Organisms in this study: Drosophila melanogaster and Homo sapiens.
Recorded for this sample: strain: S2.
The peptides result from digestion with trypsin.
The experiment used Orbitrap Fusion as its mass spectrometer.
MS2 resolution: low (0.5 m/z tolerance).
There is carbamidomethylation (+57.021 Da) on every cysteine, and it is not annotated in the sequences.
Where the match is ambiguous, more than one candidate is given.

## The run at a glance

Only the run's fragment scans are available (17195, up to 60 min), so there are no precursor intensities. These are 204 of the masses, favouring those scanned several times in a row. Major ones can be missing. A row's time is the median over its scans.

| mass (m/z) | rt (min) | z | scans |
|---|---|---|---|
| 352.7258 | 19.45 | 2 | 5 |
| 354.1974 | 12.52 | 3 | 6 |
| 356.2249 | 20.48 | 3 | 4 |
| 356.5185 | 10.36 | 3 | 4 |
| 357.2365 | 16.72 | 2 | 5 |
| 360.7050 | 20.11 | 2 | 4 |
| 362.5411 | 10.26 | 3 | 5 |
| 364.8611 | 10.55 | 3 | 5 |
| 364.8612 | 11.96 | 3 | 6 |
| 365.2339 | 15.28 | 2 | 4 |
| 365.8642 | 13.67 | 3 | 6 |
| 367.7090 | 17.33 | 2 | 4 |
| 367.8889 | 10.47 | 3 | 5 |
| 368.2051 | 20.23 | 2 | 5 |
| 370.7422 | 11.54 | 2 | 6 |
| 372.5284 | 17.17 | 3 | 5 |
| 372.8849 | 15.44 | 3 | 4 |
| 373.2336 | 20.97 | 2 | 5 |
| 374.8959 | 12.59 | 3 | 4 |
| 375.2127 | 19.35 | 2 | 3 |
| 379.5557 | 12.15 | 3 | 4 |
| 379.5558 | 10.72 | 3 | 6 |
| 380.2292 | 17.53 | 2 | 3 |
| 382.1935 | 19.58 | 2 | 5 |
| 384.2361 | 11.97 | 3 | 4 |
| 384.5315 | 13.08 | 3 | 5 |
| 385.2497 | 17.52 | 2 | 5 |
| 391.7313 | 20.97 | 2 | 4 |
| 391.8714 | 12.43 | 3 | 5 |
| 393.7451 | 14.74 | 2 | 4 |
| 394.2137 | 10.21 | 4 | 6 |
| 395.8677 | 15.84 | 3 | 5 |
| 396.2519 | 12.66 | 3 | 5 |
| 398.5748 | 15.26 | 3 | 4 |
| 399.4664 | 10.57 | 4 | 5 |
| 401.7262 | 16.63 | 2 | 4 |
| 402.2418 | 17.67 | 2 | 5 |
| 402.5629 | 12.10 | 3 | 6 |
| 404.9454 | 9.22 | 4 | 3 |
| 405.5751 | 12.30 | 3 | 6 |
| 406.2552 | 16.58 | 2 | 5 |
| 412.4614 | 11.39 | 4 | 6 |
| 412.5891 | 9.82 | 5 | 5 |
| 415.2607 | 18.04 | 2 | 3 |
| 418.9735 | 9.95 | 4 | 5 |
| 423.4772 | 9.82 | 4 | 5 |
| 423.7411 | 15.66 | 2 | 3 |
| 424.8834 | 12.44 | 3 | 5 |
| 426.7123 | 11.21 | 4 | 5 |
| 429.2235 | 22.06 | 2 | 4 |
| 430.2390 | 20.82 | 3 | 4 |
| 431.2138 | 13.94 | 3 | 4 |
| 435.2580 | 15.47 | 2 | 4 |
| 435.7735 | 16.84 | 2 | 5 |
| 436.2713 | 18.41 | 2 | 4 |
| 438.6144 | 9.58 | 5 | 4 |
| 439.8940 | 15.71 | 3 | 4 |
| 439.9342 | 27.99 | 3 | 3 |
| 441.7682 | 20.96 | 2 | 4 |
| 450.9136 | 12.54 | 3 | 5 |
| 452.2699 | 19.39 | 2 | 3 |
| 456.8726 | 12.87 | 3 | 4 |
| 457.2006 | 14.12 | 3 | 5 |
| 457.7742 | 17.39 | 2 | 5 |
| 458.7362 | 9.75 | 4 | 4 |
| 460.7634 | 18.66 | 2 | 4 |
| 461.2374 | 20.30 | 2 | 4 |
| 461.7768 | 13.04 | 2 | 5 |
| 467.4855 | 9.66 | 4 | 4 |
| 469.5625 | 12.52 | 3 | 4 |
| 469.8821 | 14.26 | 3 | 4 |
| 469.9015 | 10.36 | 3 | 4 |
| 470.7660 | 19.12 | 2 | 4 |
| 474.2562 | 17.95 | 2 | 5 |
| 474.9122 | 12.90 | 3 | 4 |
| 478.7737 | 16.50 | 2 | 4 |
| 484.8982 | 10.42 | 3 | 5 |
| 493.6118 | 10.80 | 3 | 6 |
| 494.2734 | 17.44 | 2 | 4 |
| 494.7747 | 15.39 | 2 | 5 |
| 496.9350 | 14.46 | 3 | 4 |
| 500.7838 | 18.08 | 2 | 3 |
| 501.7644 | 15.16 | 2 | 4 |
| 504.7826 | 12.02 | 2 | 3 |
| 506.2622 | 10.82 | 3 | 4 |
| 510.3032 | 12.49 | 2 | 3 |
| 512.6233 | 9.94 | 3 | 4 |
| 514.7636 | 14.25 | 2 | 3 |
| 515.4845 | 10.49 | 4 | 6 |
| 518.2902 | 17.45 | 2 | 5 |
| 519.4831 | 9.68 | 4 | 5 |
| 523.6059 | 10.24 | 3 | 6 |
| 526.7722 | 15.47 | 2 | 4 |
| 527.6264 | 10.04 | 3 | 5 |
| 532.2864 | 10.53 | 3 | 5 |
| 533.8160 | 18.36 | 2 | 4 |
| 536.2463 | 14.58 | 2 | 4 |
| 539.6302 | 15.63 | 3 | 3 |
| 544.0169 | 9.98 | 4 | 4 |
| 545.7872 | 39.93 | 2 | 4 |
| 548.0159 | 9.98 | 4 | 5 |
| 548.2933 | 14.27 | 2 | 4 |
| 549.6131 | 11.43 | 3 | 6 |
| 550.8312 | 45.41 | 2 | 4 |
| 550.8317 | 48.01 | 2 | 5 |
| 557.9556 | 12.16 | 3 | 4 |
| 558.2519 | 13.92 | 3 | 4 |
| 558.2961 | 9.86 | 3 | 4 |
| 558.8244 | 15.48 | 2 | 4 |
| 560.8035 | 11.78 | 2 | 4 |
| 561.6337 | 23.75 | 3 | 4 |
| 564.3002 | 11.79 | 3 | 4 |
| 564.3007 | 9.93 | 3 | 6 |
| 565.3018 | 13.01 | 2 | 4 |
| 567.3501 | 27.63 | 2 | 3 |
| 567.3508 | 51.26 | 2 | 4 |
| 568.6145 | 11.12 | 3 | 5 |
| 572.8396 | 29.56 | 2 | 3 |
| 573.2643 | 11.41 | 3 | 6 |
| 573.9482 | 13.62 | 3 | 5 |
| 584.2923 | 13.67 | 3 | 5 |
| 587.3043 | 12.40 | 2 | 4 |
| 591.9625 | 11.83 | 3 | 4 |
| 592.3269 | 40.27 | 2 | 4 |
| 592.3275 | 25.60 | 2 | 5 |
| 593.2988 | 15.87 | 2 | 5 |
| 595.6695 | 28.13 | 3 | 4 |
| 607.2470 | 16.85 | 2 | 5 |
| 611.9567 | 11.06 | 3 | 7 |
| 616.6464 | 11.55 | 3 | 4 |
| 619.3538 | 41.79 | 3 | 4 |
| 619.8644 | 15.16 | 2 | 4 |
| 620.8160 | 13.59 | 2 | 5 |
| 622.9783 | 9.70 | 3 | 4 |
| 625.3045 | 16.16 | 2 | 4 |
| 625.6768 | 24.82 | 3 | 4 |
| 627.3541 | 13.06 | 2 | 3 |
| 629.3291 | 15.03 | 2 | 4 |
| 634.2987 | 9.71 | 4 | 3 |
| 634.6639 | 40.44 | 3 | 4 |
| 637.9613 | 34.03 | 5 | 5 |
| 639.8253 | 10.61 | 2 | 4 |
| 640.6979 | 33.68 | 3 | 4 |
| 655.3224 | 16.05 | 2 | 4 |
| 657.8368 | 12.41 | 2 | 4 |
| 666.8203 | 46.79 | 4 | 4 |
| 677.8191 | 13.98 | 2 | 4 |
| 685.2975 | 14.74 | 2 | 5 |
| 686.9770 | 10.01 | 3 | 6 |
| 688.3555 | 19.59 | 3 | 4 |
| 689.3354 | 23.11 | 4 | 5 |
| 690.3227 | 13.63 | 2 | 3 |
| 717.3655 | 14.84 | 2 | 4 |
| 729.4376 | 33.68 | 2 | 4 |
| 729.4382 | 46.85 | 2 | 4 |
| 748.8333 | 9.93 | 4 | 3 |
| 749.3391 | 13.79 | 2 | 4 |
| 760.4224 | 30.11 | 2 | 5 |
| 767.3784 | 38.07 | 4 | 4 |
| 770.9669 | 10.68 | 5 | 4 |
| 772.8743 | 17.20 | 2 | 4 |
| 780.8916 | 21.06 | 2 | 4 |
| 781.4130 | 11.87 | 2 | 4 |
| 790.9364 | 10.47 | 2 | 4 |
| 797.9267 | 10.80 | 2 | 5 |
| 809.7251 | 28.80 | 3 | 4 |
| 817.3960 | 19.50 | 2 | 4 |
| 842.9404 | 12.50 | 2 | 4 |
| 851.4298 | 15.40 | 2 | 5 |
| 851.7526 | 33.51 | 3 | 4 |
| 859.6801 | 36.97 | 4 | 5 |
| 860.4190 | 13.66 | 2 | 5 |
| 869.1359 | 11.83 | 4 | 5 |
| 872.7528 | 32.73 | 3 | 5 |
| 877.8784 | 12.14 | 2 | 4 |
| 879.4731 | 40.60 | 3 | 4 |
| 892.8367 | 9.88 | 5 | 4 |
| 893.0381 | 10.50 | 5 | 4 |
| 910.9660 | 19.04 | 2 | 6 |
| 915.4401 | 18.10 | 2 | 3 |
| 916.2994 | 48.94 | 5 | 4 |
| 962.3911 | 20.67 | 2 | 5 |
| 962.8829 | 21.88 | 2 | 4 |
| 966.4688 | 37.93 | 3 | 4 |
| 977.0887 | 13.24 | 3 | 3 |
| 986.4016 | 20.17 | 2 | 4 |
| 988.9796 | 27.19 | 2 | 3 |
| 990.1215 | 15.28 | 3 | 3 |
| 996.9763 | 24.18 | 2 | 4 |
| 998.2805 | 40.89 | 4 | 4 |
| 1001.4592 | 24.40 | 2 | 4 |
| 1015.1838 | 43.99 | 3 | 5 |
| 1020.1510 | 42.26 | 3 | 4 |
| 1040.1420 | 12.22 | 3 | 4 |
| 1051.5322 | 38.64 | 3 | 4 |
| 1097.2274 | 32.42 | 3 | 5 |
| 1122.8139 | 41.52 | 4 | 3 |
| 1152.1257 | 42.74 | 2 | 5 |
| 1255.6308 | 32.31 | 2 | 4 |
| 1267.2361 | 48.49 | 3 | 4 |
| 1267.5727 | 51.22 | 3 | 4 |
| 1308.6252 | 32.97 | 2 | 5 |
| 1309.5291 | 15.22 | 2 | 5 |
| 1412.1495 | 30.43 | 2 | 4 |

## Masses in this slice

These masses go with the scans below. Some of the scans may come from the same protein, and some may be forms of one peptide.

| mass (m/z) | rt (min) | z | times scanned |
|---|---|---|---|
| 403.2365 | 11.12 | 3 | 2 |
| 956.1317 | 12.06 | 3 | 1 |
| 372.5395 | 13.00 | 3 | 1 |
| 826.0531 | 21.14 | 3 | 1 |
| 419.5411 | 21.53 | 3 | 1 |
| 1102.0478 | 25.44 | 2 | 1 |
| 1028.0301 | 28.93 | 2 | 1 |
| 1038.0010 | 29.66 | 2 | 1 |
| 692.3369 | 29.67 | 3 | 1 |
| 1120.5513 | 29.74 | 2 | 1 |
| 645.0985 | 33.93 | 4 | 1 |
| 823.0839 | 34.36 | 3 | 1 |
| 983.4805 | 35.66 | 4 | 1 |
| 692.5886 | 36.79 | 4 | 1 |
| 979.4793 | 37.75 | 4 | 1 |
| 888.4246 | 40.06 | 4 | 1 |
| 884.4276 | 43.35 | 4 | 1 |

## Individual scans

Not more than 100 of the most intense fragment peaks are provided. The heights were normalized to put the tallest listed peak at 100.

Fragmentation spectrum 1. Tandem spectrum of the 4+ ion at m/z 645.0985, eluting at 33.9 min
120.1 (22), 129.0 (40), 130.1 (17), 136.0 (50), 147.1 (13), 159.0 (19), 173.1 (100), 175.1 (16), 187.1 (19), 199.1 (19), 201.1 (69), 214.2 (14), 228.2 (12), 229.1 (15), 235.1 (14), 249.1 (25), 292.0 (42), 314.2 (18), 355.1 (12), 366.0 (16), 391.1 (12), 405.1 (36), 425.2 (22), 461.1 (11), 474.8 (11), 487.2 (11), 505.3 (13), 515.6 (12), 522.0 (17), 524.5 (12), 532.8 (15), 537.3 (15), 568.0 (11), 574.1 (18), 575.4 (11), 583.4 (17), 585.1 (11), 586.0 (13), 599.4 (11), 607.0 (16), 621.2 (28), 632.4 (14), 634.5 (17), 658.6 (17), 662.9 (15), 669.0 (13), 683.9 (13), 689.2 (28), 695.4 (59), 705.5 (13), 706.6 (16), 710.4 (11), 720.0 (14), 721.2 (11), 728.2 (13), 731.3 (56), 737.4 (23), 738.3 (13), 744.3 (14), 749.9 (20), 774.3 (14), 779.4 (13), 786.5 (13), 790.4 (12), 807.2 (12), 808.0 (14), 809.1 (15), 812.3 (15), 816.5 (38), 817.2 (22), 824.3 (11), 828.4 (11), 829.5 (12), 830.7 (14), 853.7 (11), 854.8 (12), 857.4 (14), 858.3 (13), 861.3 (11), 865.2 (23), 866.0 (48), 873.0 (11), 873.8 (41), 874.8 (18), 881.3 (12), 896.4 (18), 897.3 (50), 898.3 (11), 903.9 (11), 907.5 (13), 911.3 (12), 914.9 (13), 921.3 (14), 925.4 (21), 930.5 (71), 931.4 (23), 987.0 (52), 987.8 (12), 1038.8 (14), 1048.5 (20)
Annotated peaks:
173.1 → a2
930.5 → y15(2+)
201.1 → b2
731.3 → y11(2+)
987.0 → y16(2+)
136.0 → immonium Y
873.8 → y14(2+)
816.5 → y13(2+)
425.2 → y3
1048.5 → y8
159.0 → immonium W
314.2 → b3
175.1 → y1
662.9 → y10(2+)
911.3 → y7
824.3 → y6
710.4 → y5
Hits: {"SLLYQILDGIHYLHSNWVLHR": 0.99}
From: Cyclin-dependent kinase 8 (Cdk8, Q9VT57)

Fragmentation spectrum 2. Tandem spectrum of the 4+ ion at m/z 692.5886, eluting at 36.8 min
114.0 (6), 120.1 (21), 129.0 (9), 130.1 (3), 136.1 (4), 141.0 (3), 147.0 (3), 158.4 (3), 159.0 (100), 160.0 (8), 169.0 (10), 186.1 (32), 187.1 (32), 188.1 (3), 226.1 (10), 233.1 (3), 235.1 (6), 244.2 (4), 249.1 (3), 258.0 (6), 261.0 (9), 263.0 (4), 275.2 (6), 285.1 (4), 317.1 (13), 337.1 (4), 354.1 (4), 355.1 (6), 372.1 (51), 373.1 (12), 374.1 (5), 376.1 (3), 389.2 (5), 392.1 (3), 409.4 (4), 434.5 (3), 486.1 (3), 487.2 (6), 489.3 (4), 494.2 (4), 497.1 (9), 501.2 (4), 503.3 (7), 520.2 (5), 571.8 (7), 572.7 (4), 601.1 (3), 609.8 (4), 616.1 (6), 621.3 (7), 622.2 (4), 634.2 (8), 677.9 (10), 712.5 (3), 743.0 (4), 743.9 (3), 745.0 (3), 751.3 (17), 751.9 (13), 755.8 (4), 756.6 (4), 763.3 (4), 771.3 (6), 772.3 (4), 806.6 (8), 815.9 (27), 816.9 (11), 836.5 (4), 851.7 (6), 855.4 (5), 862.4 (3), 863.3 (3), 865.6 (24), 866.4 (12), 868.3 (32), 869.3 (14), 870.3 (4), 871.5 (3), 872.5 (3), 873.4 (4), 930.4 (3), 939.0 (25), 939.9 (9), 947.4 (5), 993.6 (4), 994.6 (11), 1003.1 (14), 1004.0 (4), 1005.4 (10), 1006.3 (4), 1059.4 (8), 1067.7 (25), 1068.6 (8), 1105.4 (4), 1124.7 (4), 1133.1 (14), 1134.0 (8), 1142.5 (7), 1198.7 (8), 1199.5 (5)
Annotated peaks:
159.0 → a2
372.1 → y3 or b4
868.3 → y8
815.9 → y14(2+)
1067.7 → y18(2+)
939.0 → y16(2+)
865.6 → y15(2+)
120.1 → immonium F
751.3 → y13(2+)
1003.1 → y17(2+)
869.3 → y8 13C
1133.1 → y19(2+)
1005.4 → y9
169.0 → b2-H2O
226.1 → b3-H2O
677.9 → y12(2+)
129.0 → y1-H2O
1198.7 → y20(2+) or b21(2+)
634.2 → b6
1142.5 → y10
275.2 → y2
487.2 → y4
258.0 → y2-NH3
771.3 → y7
1006.3 → y9 13C
763.3 → b7
147.0 → y1
Hits: {"SVGQMMEQFVEFIVHHPGLNDPQK": 0.99}
From: Replication factor C subunit 2 (Rfc37, Q9VX15)

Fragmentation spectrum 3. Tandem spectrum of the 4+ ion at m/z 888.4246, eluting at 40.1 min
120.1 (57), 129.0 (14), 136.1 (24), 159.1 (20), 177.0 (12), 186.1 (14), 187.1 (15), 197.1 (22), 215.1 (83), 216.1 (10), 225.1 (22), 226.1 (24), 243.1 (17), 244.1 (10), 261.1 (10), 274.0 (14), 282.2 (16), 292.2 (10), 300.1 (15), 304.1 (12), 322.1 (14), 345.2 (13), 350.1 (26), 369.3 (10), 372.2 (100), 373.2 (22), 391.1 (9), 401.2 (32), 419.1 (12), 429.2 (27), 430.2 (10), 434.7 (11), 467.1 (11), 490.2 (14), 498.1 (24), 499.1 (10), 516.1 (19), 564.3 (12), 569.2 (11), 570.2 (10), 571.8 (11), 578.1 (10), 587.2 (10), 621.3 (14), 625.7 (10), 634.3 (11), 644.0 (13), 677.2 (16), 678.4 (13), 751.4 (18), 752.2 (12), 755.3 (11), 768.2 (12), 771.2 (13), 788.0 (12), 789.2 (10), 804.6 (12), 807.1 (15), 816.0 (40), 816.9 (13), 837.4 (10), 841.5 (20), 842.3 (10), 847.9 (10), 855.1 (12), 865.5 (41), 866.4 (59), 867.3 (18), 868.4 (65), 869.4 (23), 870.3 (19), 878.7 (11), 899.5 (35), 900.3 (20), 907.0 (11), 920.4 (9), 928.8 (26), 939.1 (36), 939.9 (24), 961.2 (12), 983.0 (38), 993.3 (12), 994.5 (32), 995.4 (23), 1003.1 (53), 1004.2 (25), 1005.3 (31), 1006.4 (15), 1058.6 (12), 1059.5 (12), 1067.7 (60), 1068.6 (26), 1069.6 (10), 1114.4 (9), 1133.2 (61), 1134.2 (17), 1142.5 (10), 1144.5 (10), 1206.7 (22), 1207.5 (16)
Against scan 2, the neutral mass is about 783.34 Da heavier. The peaks in common include that scan's y9, y10, y14(2+), y15(2+), y16(2+), y17(2+), y18(2+) and y19(2+).
Annotated peaks:
372.2 → y3
215.1 → a2
868.4 → y8
1133.2 → y19(2+)
1067.7 → y18(2+)
866.4 → y22(3+)
120.1 → immonium F
1003.1 → y17(2+)
865.5 → y15(2+)
816.0 → y14(2+)
983.0 → y25(3+)
939.1 → y16(2+)
899.5 → y23(3+)
1005.3 → y9
429.2 → b4-H2O
136.1 → immonium Y
869.4 → y8 13C
373.2 → y3 13C
225.1 → b2-H2O
1206.7 → y20(2+)
243.1 → b2
282.2 → b3-H2O
300.1 → b3
1006.4 → y9 13C
771.2 → y7
768.2 → b7
961.2 → b17(2+)
837.4 → b8-H2O
430.2 → b4-H2O 13C
1142.5 → y10
Hits: {"EIGFSAYSVGQM(ox)MEQFVEFIVHHPGLNDPQK": 0.85, "EIGFSAYSVGQMM(ox)EQFVEFIVHHPGLNDPQK": 0.10}
The doubt is over which residue is modified.
From: Replication factor C subunit 2 (Rfc37, Q9VX15)

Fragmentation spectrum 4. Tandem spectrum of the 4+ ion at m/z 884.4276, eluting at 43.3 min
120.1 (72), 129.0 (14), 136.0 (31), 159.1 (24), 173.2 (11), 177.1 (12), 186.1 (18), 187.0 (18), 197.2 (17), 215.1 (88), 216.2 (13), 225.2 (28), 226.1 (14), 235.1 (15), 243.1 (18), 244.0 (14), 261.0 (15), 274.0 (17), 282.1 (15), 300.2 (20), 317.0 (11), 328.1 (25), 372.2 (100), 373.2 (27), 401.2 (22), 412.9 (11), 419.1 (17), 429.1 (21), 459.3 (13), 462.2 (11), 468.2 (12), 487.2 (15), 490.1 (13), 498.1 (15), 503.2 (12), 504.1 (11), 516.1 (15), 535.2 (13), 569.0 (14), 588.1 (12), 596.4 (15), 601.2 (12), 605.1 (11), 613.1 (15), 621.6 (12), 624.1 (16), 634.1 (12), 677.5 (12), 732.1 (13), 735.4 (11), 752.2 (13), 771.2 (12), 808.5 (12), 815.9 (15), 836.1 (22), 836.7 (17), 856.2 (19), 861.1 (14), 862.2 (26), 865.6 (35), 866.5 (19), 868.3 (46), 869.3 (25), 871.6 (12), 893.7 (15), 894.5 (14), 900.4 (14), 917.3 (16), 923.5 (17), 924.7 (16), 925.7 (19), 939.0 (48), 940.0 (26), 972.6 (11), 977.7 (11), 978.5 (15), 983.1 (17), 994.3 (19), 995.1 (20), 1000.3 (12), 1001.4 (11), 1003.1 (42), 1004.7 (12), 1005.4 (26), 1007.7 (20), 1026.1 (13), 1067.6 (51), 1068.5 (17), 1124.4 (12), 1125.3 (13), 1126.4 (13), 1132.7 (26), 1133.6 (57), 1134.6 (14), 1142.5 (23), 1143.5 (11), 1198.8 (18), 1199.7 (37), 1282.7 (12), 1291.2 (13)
Relative to scan 3, this peptide measures about 15.99 Da lighter. Recurring here: that scan's y7, y8, y9, y10, y15(2+), y16(2+), y17(2+) and y18(2+). Moved by the same mass, divided by the ion's charge: scan 3's y20(2+) to 1198.8.
Annotated peaks:
372.2 → y3
215.1 → a2
120.1 → immonium F
1067.6 → y18(2+)
939.0 → y16(2+)
868.3 → y8
1003.1 → y17(2+)
865.6 → y15(2+)
136.0 → immonium Y
373.2 → y3 13C
1005.4 → y9
869.3 → y8 13C
1142.5 → y10
429.1 → b4-H2O
300.2 → b3
243.1 → b2
1198.8 → y20(2+)
516.1 → b5-H2O
282.1 → b3-H2O
487.2 → y4
1291.2 → y22(2+)
601.2 → y5
771.2 → y7
605.1 → b6
1143.5 → y10 13C
Hits: {"EIGFSAYSVGQMMEQFVEFIVHHPGLNDPQK": 0.99}
From: Replication factor C subunit 2 (Rfc37, Q9VX15)

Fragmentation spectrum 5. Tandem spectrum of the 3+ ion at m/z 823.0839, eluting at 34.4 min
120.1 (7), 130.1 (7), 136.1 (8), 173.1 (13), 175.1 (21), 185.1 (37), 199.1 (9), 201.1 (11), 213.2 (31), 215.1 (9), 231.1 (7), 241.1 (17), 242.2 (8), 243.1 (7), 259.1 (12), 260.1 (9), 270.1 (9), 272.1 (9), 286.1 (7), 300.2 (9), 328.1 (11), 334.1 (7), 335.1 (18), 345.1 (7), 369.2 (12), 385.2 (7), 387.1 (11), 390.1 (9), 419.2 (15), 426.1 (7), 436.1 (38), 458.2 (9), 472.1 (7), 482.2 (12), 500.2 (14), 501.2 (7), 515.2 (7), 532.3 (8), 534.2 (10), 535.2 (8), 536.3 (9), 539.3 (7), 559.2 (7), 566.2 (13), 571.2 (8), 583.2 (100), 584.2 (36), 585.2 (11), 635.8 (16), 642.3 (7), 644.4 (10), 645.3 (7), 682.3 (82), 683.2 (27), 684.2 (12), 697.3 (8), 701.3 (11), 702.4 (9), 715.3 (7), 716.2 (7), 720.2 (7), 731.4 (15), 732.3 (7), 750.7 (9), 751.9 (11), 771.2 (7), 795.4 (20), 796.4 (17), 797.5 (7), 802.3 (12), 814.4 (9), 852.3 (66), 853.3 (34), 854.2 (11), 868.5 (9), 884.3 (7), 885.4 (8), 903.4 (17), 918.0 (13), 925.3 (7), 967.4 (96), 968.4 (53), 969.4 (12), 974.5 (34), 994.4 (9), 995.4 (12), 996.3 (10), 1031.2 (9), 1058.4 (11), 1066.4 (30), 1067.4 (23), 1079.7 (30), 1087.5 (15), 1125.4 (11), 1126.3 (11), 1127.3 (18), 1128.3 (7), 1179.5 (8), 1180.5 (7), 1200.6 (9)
Annotated peaks:
583.2 → y4
967.4 → y8
682.3 → y5
852.3 → y7
968.4 → y8 13C
436.1 → y3
185.1 → a2
584.2 → y4 13C
853.3 → y7 13C
213.2 → b2
1066.4 → y9
683.2 → y5 13C
1067.4 → y9 13C
175.1 → y1
795.4 → y6
335.1 → y2
635.8 → b13-H2O(2+)
500.2 → b5
566.2 → y4-NH3
369.2 → b4-H2O
482.2 → b5-H2O
1058.4 → b11
387.1 → b4
701.3 → b14(2+)
300.2 → b3
272.1 → a3
814.4 → b9
1179.5 → y10
697.3 → b8-H2O
120.1 → immonium F
1180.5 → y10 13C
539.3 → b6-H2O
715.3 → b8
Hits: {"VISSLGGTVEDTELVDGLVFTCR": 0.99}
From: T-complex protein 1 subunit delta (CCT4, Q9VK69)

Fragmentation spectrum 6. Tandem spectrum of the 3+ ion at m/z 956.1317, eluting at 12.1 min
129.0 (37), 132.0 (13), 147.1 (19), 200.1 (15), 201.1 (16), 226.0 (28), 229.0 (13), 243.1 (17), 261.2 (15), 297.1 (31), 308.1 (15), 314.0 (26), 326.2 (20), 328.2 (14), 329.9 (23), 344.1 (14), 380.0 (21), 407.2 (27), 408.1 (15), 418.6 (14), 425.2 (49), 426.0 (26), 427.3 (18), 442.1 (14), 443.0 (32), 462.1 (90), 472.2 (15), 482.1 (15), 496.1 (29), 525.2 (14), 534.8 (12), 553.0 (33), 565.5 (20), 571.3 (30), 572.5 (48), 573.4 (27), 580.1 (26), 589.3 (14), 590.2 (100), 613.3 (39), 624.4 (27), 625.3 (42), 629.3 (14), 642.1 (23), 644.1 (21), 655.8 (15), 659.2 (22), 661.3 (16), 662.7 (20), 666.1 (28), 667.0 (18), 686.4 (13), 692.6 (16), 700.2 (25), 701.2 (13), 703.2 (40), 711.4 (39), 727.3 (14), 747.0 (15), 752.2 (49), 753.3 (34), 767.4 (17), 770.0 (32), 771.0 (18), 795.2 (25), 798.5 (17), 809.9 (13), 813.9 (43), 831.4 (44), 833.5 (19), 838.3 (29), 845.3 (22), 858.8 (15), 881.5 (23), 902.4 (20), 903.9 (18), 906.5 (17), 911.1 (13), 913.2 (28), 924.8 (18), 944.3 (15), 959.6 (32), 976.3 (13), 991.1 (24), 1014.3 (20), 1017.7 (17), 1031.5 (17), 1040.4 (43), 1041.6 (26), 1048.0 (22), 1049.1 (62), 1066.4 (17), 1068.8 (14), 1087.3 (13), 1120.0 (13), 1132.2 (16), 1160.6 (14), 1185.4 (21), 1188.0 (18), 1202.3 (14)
Annotated peaks:
590.2 → y5
462.1 → y4
1049.1 → y18(2+)
752.2 → b7-H2O
831.4 → y7
703.2 → y6
129.0 → y1-H2O
770.0 → b7
959.6 → y8
443.0 → b4
571.3 → b5
642.1 → b6
833.5 → b15(2+)
147.1 → y1
771.0 → b7 13C
243.1 → b2 or y2-H2O
1066.4 → b10
261.2 → y2
344.1 → b3
1087.3 → y9
Hits: {"QNTVQAQPQAQNQQTNQQQIQNSNK": 0.99}
From: Aprataxin-like protein (CG5316, Q8MSG8)

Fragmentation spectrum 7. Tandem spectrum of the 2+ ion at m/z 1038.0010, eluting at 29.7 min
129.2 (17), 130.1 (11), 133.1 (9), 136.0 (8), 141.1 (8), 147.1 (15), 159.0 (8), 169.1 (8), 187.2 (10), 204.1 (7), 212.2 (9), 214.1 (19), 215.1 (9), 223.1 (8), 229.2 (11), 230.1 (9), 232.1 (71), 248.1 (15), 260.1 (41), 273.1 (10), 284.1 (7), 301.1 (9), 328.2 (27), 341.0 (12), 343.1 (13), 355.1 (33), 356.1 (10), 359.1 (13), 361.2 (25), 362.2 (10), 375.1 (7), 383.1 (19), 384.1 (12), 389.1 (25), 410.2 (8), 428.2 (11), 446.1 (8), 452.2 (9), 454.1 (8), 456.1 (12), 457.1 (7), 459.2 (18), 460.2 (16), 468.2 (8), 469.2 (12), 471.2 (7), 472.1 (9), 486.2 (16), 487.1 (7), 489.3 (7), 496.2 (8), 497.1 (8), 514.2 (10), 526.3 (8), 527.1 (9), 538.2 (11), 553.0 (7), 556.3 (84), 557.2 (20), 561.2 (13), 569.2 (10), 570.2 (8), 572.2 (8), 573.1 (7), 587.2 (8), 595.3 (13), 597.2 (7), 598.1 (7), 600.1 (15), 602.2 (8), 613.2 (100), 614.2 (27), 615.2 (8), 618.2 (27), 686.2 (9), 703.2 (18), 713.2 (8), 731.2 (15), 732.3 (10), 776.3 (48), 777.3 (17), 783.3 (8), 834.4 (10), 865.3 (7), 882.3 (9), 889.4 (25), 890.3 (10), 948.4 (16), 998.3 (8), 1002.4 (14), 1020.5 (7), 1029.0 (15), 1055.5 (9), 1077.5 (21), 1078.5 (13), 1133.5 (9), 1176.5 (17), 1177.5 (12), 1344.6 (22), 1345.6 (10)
Annotated peaks:
613.2 → y7
556.3 → y6
232.1 → a2
776.3 → y8
260.1 → b2
618.2 → b6
614.2 → y7 13C
889.4 → y9
389.1 → b3
1344.6 → y13
557.2 → y6 13C
459.2 → y5
703.2 → a7
777.3 → y8 13C
1029.0 → prec-H2O(2+)
600.1 → b6-H2O
731.2 → b7
147.1 → y1
1002.4 → y10
538.2 → y6-H2O
428.2 → b4-H2O
362.2 → y4
890.3 → y9 13C
1345.6 → y13 13C
133.1 → a1
1133.5 → y11
713.2 → b7-H2O
136.0 → immonium Y
446.1 → b4
204.1 → y2
Hits: {"CVEGGDLPNMLLYGPPGTGK": 0.99}
From: Replication factor C subunit 2 (Rfc37, Q9VX15)

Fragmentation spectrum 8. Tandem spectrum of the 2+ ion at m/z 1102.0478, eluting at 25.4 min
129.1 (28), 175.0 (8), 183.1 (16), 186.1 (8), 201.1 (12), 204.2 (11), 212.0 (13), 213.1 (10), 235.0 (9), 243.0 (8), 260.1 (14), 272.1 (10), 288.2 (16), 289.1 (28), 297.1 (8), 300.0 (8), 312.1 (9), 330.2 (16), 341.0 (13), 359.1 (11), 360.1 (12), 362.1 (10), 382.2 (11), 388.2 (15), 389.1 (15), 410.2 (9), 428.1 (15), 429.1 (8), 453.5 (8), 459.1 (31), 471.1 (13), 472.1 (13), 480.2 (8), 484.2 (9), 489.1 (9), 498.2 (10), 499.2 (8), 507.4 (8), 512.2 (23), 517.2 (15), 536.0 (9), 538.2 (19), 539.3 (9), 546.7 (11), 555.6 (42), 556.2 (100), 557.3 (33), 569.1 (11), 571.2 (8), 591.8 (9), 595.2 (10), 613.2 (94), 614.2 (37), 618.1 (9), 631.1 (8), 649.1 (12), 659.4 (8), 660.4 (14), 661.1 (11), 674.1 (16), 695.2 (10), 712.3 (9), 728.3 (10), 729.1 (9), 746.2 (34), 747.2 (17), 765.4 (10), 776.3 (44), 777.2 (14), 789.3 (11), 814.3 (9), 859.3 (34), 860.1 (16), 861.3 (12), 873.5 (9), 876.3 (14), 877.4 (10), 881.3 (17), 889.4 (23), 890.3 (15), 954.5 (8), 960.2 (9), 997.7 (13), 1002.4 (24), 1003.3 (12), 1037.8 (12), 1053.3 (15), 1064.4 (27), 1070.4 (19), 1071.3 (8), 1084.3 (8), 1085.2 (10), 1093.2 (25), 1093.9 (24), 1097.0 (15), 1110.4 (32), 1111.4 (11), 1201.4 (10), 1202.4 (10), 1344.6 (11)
Relative to scan 7, this peptide measures about 128.09 Da heavier. The peaks in common include scan 7's y4, y5, y6, y7, y8, y9, y10 and y13. Moved by the same mass: that scan's b2 to 388.2 (b3 here), b3 to 517.2 (b4 here), b6 to 746.2 (b7 here), b7 to 859.3 (b8 here).
Annotated peaks:
556.2 → y6
613.2 → y7
776.3 → y8
614.2 → y7 13C
746.2 → b7
859.3 → b8
557.3 → y6 13C
459.1 → y5
289.1 → b2
1093.2 → prec-H2O(2+)
1002.4 → y10
889.4 → y9
538.2 → y6-H2O
1070.4 → b10
747.2 → b7 13C
860.1 → b8 13C
890.3 → y9 13C
517.2 → b4
388.2 → b3
777.2 → y8 13C
1003.3 → y10 13C
360.1 → a3
1344.6 → y13
362.1 → y4
272.1 → b2-NH3
1201.4 → b11
728.3 → b7-H2O
539.3 → y6-H2O 13C
489.1 → a4
1071.3 → b10 13C
631.1 → b6
Hits: {"KCVEGGDLPNMLLYGPPGTGK": 0.99}
From: Replication factor C subunit 2 (Rfc37, Q9VX15)

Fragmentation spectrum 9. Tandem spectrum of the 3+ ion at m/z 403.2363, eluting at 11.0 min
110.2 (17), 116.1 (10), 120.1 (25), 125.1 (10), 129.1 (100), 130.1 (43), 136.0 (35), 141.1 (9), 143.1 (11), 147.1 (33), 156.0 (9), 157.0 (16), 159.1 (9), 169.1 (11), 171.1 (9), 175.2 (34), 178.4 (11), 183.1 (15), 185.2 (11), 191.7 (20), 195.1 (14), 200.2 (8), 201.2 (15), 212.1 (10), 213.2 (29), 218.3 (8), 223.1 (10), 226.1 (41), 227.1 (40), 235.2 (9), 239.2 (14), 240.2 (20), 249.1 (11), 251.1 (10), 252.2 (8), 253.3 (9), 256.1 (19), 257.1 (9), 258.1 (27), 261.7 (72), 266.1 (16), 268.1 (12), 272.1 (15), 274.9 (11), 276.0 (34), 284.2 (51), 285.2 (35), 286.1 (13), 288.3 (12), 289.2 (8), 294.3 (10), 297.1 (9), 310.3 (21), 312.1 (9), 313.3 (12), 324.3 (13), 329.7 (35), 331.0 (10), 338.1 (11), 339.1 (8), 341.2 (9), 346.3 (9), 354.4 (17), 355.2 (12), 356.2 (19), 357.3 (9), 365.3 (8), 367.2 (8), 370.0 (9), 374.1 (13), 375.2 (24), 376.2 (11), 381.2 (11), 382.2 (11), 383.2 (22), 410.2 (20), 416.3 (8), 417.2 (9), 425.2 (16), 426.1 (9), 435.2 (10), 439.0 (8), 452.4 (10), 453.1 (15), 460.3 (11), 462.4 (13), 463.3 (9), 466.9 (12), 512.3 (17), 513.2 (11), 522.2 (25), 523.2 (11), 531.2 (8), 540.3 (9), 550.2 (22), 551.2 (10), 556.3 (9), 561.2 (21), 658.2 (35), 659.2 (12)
Annotated peaks:
129.1 → a1 or y1-H2O
658.2 → y5
329.7 → y5(2+)
276.0 → y2 or b5(2+)
147.1 → y1
375.2 → y3
550.2 → b5
561.2 → y4
462.4 → y8(2+)
324.3 → b6(2+)
659.2 → y5 13C
466.9 → b8(2+)
551.2 → b5 13C
159.1 → immonium W
417.2 → b7(2+)
Hits: {"RKPPAPWVEK": 0.99}
From: Replication factor C subunit 2 (Rfc37, Q9VX15)

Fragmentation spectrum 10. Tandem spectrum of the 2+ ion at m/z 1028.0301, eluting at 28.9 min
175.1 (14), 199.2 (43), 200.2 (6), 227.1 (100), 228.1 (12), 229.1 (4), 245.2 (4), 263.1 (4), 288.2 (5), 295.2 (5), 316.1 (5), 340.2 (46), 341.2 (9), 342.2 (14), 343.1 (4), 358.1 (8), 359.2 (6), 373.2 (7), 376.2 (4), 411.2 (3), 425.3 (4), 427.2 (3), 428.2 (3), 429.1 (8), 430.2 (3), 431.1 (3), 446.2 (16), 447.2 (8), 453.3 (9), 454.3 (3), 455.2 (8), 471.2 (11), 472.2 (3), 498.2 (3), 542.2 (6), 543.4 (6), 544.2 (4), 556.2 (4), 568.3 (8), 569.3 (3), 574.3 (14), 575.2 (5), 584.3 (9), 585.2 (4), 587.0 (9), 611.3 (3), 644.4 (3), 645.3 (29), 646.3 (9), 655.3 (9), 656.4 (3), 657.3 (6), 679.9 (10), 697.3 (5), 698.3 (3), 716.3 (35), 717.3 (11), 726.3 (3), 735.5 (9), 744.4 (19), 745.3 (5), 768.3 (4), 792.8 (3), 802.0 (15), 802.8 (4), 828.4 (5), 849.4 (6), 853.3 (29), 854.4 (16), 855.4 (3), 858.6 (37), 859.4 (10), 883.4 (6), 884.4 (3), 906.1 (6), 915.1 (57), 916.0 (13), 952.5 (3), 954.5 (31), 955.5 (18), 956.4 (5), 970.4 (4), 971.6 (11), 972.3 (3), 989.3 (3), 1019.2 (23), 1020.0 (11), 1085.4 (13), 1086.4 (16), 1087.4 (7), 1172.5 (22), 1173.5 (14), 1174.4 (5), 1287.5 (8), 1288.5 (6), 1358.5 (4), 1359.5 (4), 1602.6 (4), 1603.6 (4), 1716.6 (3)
Annotated peaks:
227.1 → b2
915.1 → y17(2+)
340.2 → b3
199.2 → a2
858.6 → y16(2+)
716.3 → y7
954.5 → y9
645.3 → y6
853.3 → y8
1019.2 → prec-H2O(2+)
1172.5 → y11
744.4 → y14(2+)
955.5 → y9 13C
446.2 → y4
854.4 → y8 13C
802.0 → y15(2+)
574.3 → y5
175.1 → y1
342.2 → y3-NH3
1173.5 → y11 13C
1085.4 → y10
971.6 → y18(2+)
717.3 → y7 13C
679.9 → y13(2+)
646.3 → y6 13C
587.0 → y11(2+)
735.5 → y14-H2O(2+)
453.3 → b4
429.1 → y4-NH3
1287.5 → y12
568.3 → b5
359.2 → y3
1288.5 → y12 13C
883.4 → b8
697.3 → b6
575.2 → y5 13C
288.2 → y2
1602.6 → y15
1358.5 → y13
970.4 → b9
556.2 → y5-H2O
1603.6 → y15 13C
425.3 → a4
768.3 → b7
644.4 → y12(2+)
454.3 → b4 13C
884.4 → b8 13C
430.2 → y4-NH3 13C
569.3 → b5 13C
952.5 → b9-H2O
Hits: {"IIILDEADSMTHAAQSALR": 0.99}
From: Replication factor C subunit 2 (Rfc37, Q9VX15)

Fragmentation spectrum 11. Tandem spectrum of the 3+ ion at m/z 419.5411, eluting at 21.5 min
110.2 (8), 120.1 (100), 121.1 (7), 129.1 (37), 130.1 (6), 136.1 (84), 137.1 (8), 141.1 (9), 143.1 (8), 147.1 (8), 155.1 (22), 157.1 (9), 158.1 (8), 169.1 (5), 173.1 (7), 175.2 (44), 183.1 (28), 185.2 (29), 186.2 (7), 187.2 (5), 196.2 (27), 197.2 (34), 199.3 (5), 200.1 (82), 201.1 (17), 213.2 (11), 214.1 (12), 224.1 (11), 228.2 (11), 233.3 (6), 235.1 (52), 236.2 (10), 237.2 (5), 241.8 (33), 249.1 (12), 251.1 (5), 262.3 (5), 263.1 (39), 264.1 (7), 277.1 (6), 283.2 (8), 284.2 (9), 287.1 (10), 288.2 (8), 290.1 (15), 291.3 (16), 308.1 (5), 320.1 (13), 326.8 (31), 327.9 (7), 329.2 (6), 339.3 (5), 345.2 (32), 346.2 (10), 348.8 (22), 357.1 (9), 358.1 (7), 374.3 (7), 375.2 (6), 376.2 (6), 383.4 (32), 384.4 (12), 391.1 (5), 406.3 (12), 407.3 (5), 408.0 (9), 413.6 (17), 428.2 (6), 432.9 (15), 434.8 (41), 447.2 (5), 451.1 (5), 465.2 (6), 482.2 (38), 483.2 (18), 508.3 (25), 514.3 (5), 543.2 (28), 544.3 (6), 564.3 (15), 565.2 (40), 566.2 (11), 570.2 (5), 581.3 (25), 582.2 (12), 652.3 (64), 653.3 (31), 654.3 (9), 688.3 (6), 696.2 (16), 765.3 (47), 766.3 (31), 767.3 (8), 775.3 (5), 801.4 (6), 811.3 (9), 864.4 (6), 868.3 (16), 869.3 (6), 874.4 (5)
Annotated peaks:
120.1 → immonium F
175.2 → y1
434.8 → y7(2+)
565.2 → y4
508.3 → y8(2+)
348.8 → y5(2+)
413.6 → prec-H2O(3+)
696.2 → y5
868.3 → y7
290.1 → y2
214.1 → a2
406.3 → y6(2+)
566.2 → y4 13C
157.1 → y1-H2O
811.3 → y6
283.2 → y4(2+)
869.3 → y7 13C
428.2 → b4-H2O
Hits: {"QIFGDMFKDR": 0.99}
From: Replication factor C subunit 2 (Rfc37, Q9VX15)

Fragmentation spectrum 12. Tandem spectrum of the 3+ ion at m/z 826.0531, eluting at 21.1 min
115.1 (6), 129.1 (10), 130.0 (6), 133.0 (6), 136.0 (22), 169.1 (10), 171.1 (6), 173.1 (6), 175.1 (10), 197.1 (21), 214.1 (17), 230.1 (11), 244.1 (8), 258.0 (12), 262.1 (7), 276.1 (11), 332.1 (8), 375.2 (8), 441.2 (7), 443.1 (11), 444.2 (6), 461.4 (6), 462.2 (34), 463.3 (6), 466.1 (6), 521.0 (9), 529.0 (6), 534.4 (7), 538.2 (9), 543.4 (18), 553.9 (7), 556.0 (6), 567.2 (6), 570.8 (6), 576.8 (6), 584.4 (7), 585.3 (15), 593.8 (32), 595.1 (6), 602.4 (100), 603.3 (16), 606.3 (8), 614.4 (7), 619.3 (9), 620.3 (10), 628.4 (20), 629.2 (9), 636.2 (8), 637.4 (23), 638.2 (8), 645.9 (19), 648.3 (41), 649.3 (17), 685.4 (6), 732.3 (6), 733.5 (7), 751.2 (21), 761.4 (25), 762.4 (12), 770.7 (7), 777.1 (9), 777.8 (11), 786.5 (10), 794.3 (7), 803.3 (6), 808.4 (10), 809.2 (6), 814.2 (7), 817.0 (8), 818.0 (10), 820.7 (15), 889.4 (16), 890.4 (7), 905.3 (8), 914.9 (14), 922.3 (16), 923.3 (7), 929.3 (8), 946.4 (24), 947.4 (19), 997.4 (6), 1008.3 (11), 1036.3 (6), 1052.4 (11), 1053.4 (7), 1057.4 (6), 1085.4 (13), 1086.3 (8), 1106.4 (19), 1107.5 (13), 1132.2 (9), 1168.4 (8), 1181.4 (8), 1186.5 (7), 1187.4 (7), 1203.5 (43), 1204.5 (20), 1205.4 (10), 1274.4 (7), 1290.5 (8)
Annotated peaks:
602.4 → y10(2+)
1203.5 → y10
648.3 → y5
462.2 → y4
761.4 → y6
946.4 → y8
136.0 → immonium Y
1204.5 → y10 13C
1106.4 → y9
645.9 → y11(2+)
214.1 → b2
649.3 → y5 13C
889.4 → y7
1107.5 → y9 13C
258.0 → y2-H2O
762.4 → y6 13C
777.8 → y13(2+)
276.1 → y2
175.1 → y1
1290.5 → y11
636.2 → b6
375.2 → y3
905.3 → b17-H2O(2+)
553.9 → y9(2+)
1186.5 → y10-NH3
890.4 → y7 13C
463.3 → y4 13C
732.3 → b7-H2O
685.4 → b13(2+)
Hits: {"GRPPNNNGNYTSPCGQLWSVTR with an M+1 precursor": 0.90}
From: FI03247p (CG13151-RA, C5WLU7)

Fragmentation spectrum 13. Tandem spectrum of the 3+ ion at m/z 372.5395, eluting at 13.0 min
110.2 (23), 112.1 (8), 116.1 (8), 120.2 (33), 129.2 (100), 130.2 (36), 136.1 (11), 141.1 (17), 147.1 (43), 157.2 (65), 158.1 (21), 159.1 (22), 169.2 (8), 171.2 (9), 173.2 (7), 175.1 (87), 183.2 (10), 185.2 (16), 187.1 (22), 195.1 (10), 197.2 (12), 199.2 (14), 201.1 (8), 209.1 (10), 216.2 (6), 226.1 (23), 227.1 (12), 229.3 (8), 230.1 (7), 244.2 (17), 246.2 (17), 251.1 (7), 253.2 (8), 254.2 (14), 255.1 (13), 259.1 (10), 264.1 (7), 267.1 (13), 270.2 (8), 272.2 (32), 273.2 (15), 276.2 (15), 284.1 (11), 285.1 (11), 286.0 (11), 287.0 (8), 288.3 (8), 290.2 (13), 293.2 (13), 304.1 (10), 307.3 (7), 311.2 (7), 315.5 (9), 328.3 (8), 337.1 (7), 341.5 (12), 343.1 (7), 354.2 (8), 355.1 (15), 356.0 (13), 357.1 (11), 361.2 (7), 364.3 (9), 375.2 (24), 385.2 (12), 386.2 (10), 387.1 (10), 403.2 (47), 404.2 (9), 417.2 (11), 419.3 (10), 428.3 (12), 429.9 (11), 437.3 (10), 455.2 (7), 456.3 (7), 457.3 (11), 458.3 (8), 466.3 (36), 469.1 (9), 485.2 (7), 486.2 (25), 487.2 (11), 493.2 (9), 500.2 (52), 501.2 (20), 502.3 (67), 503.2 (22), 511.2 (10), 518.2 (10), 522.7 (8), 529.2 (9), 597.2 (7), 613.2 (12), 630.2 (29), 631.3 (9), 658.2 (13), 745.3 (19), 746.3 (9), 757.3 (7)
Annotated peaks:
175.1 → y1
502.3 → y4
157.2 → a2
403.2 → y3
466.3 → y8(2+)
486.2 → b5
503.2 → y4 13C
745.3 → y6
185.2 → b2
290.2 → y2
746.3 → y6 13C
404.2 → y3 13C
522.7 → y9(2+)
485.2 → y4-NH3
Hits: {"ALGEDKVIDR": 0.99}
From: Replication factor C subunit 2 (Rfc37, Q9VX15)

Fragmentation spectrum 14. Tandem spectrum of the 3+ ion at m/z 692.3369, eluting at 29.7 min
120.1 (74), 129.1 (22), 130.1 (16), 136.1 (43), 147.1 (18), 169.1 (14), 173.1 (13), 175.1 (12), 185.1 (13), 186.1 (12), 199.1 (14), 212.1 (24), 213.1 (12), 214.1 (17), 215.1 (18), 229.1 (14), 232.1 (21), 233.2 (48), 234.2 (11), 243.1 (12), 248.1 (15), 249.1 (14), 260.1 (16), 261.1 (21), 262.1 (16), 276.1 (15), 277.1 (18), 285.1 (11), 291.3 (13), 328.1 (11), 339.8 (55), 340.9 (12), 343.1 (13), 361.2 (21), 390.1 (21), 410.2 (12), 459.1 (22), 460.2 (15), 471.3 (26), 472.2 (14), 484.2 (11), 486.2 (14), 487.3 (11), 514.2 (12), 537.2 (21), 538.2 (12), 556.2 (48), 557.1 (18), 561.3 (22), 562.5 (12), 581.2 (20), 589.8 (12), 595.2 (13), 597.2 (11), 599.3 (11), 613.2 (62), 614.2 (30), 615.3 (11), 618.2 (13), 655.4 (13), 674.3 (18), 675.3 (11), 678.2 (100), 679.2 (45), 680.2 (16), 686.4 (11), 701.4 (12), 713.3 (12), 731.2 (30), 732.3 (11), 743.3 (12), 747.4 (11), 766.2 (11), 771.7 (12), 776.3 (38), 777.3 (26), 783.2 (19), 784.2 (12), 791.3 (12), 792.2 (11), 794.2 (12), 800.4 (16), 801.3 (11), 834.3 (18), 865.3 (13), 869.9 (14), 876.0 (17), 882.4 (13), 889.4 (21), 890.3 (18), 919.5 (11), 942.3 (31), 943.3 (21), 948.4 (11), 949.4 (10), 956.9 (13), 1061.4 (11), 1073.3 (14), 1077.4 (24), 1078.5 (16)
Same neutral mass as scan 7, at another charge and at about the same time. Shared peaks include that scan's b6, b7, y1, y5, y6, y7, y8 and y9.
Annotated peaks:
613.2 → y7
556.2 → y6
136.1 → immonium Y
776.3 → y8
942.3 → b9
614.2 → y7 13C
731.2 → b7
129.1 → y1-H2O
459.1 → y5
943.3 → b9 13C
537.2 → b10(2+)
889.4 → y9
147.1 → y1
557.1 → y6 13C
260.1 → b2
1073.3 → b10
618.2 → b6
732.3 → b7 13C
Hits: {"CVEGGDLPNMLLYGPPGTGK": 0.99}
From: Replication factor C subunit 2 (Rfc37, Q9VX15)

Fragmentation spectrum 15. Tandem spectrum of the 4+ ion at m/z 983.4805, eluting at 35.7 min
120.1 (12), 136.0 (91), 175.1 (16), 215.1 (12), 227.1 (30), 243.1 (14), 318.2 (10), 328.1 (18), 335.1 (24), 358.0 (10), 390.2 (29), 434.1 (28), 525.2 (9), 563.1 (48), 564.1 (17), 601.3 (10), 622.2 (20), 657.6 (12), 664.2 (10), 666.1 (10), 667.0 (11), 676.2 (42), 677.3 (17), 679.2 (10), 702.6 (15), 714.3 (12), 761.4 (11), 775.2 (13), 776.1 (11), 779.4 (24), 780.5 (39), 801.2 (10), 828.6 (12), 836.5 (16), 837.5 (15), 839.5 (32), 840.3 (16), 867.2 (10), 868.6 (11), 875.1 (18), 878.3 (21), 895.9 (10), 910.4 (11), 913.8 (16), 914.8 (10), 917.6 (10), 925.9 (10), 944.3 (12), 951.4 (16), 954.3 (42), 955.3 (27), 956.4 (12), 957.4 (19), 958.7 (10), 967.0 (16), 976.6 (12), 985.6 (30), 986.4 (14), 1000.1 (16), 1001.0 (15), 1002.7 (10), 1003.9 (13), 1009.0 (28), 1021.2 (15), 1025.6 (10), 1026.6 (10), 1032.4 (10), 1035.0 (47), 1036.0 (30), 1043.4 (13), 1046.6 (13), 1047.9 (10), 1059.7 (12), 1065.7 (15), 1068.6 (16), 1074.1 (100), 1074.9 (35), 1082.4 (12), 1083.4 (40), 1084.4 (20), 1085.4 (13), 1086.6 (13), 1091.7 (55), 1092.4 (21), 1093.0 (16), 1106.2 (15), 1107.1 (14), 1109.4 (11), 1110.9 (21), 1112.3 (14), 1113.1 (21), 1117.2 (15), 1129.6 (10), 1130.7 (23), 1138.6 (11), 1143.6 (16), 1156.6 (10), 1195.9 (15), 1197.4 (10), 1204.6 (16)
Annotated peaks:
136.0 → immonium Y
1091.7 → b20(2+)
563.1 → y4
1035.0 → b19(2+)
954.3 → y7
676.2 → y5
1083.4 → y8
839.5 → y6
985.6 → b18(2+)
434.1 → y3
955.3 → y7 13C
335.1 → y2
1084.4 → y8 13C
564.1 → y4 13C
677.3 → y5 13C
840.3 → y6 13C
1204.6 → b22(2+)
175.1 → y1
120.1 → immonium F
1156.6 → b11-H2O
525.2 → b5
Hits: {"LKGPEHIINTADLFEM(ox)SGVIPEYYLEDYLEVCR with an M+1 precursor": 0.98}
From: Replication factor C subunit 2 (Rfc37, Q9VX15)

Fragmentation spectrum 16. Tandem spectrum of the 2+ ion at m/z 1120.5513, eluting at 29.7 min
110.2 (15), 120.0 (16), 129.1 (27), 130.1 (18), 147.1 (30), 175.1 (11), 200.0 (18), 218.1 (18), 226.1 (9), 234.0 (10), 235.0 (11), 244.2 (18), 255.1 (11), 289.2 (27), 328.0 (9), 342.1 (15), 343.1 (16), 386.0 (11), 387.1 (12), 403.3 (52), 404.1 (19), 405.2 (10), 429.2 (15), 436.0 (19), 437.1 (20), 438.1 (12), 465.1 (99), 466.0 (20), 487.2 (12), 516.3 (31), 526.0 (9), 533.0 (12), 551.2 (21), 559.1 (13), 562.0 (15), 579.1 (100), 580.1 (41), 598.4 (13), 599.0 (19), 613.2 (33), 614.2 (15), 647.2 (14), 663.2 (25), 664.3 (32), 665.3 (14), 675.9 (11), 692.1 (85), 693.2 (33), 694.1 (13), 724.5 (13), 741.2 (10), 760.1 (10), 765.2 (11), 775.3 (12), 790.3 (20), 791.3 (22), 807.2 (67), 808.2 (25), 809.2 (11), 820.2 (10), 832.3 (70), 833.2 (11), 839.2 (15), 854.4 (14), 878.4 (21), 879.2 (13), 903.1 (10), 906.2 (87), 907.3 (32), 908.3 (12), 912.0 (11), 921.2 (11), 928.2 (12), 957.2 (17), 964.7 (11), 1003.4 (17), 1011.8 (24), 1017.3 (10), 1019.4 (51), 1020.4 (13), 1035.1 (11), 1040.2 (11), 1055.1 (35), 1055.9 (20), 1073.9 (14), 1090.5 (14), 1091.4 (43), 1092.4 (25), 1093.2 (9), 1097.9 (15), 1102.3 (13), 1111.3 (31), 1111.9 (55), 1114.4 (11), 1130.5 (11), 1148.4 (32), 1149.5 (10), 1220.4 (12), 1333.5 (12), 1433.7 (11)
Annotated peaks:
579.1 → b5
906.2 → b8
807.2 → b7
1111.9 → prec-H2O(2+)
1091.4 → b10
580.1 → b5 13C
907.3 → b8 13C
1148.4 → b11
663.2 → y5
1092.4 → b10 13C
808.2 → b7 13C
878.4 → a8
551.2 → a5
120.0 → immonium F
694.1 → b6
175.1 → y1
1433.7 → y14
1130.5 → b11-H2O
226.1 → b2-H2O
Hits: {"QDGMFDLVANGGASLTLVFER": 0.45}
From: Teneurin-3 (TENM3, Q9P273, Homo sapiens), if the peptide is right

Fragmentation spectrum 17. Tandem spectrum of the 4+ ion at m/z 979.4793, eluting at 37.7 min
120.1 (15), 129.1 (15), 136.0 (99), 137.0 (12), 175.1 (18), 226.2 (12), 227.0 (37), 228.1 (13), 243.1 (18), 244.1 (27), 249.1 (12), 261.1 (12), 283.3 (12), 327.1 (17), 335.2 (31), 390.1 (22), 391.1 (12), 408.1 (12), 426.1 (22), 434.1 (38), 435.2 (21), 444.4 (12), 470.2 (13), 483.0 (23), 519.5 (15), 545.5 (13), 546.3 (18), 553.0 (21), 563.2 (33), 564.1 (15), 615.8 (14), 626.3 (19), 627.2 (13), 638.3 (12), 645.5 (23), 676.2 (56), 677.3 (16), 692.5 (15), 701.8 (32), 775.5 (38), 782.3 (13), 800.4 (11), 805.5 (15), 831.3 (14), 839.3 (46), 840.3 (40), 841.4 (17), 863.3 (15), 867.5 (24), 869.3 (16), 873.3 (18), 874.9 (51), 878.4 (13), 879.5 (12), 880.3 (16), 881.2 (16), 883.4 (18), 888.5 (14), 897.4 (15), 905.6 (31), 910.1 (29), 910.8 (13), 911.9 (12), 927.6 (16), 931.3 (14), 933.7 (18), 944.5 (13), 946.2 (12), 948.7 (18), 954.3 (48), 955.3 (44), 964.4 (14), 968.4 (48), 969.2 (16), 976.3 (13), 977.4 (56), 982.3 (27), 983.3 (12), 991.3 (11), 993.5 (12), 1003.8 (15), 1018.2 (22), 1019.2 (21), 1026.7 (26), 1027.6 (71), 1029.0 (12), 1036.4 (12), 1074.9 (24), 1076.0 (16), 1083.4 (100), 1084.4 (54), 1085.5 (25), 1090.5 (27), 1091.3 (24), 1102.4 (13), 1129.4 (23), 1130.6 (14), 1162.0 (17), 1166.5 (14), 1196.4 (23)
Annotated peaks:
1083.4 → y8
136.0 → immonium Y
676.2 → y5
977.4 → b18(2+)
1084.4 → y8 13C
874.9 → y13(2+)
968.4 → b18-H2O(2+)
954.3 → y7
839.3 → y6
775.5 → b14(2+) or b7
434.1 → y3
563.2 → y4
701.8 → b13(2+)
905.6 → b16(2+)
335.2 → y2
645.5 → b12(2+)
1196.4 → y9
175.1 → y1
677.3 → y5 13C
564.1 → y4 13C
120.1 → immonium F
888.5 → b8
Hits: {"LKGPEHIINTADLFEMSGVIPEYYLEDYLEVCR with an M+1 precursor": 0.55, "LKGPEHIIN(deam)TADLFEMSGVIPEYYLEDYLEVCR": 0.20}
The 1 Da shift has two readings: isotope or deamidation.
From: Replication factor C subunit 2 (Rfc37, Q9VX15), if the peptide is right

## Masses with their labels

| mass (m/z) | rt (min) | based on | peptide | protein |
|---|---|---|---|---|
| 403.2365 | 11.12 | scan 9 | RKPPAPWVEK | Rfc37 |
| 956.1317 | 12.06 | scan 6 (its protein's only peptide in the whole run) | QNTVQAQPQAQNQQTNQQQIQNSNK | CG5316 (rests on one peptide) |
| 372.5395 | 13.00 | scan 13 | ALGEDKVIDR | Rfc37 |
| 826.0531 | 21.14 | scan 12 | GRPPNNNGNYTSPCGQLWSVTR with an M+1 precursor | FI03247p (C5WLU7) |
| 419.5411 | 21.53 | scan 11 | QIFGDMFKDR | Rfc37 |
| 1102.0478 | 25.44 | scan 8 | KCVEGGDLPNMLLYGPPGTGK | Rfc37 |
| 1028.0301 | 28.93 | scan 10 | IIILDEADSMTHAAQSALR | Rfc37 |
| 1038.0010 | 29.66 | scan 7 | CVEGGDLPNMLLYGPPGTGK | Rfc37 |
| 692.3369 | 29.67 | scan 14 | CVEGGDLPNMLLYGPPGTGK | Rfc37 |
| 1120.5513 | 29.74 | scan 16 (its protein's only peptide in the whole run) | QDGMFDLVANGGASLTLVFER (only a guess) | TENM3, if the peptide is right (rests on one peptide) |
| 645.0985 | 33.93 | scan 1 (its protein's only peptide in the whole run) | SLLYQILDGIHYLHSNWVLHR | Cdk8 (rests on one peptide) |
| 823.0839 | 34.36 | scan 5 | VISSLGGTVEDTELVDGLVFTCR | CCT4 |
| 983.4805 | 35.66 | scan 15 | LKGPEHIINTADLFEM(ox)SGVIPEYYLEDYLEVCR with an M+1 precursor | Rfc37 |
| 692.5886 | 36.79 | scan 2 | SVGQMMEQFVEFIVHHPGLNDPQK | Rfc37 |
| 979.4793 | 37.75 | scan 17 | LKGPEHIINTADLFEMSGVIPEYYLEDYLEVCR with an M+1 precursor (uncertain) | Rfc37, if the peptide is right |
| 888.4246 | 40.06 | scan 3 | EIGFSAYSVGQM(ox)MEQFVEFIVHHPGLNDPQK (site uncertain) | Rfc37 |
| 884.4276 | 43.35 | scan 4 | EIGFSAYSVGQMMEQFVEFIVHHPGLNDPQK | Rfc37 |

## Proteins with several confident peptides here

- Scans 2, 3, 4, 7, 8, 9, 10, 11, 13, 14 and 15: 9 peptides of Replication factor C subunit 2 (Rfc37, Q9VX15). These scans cover residues 26-35, 56-76, 86-95, 137-155, 192-201, 242-274 and 287-317 of its 353 residues. Scan 17 may belong here too.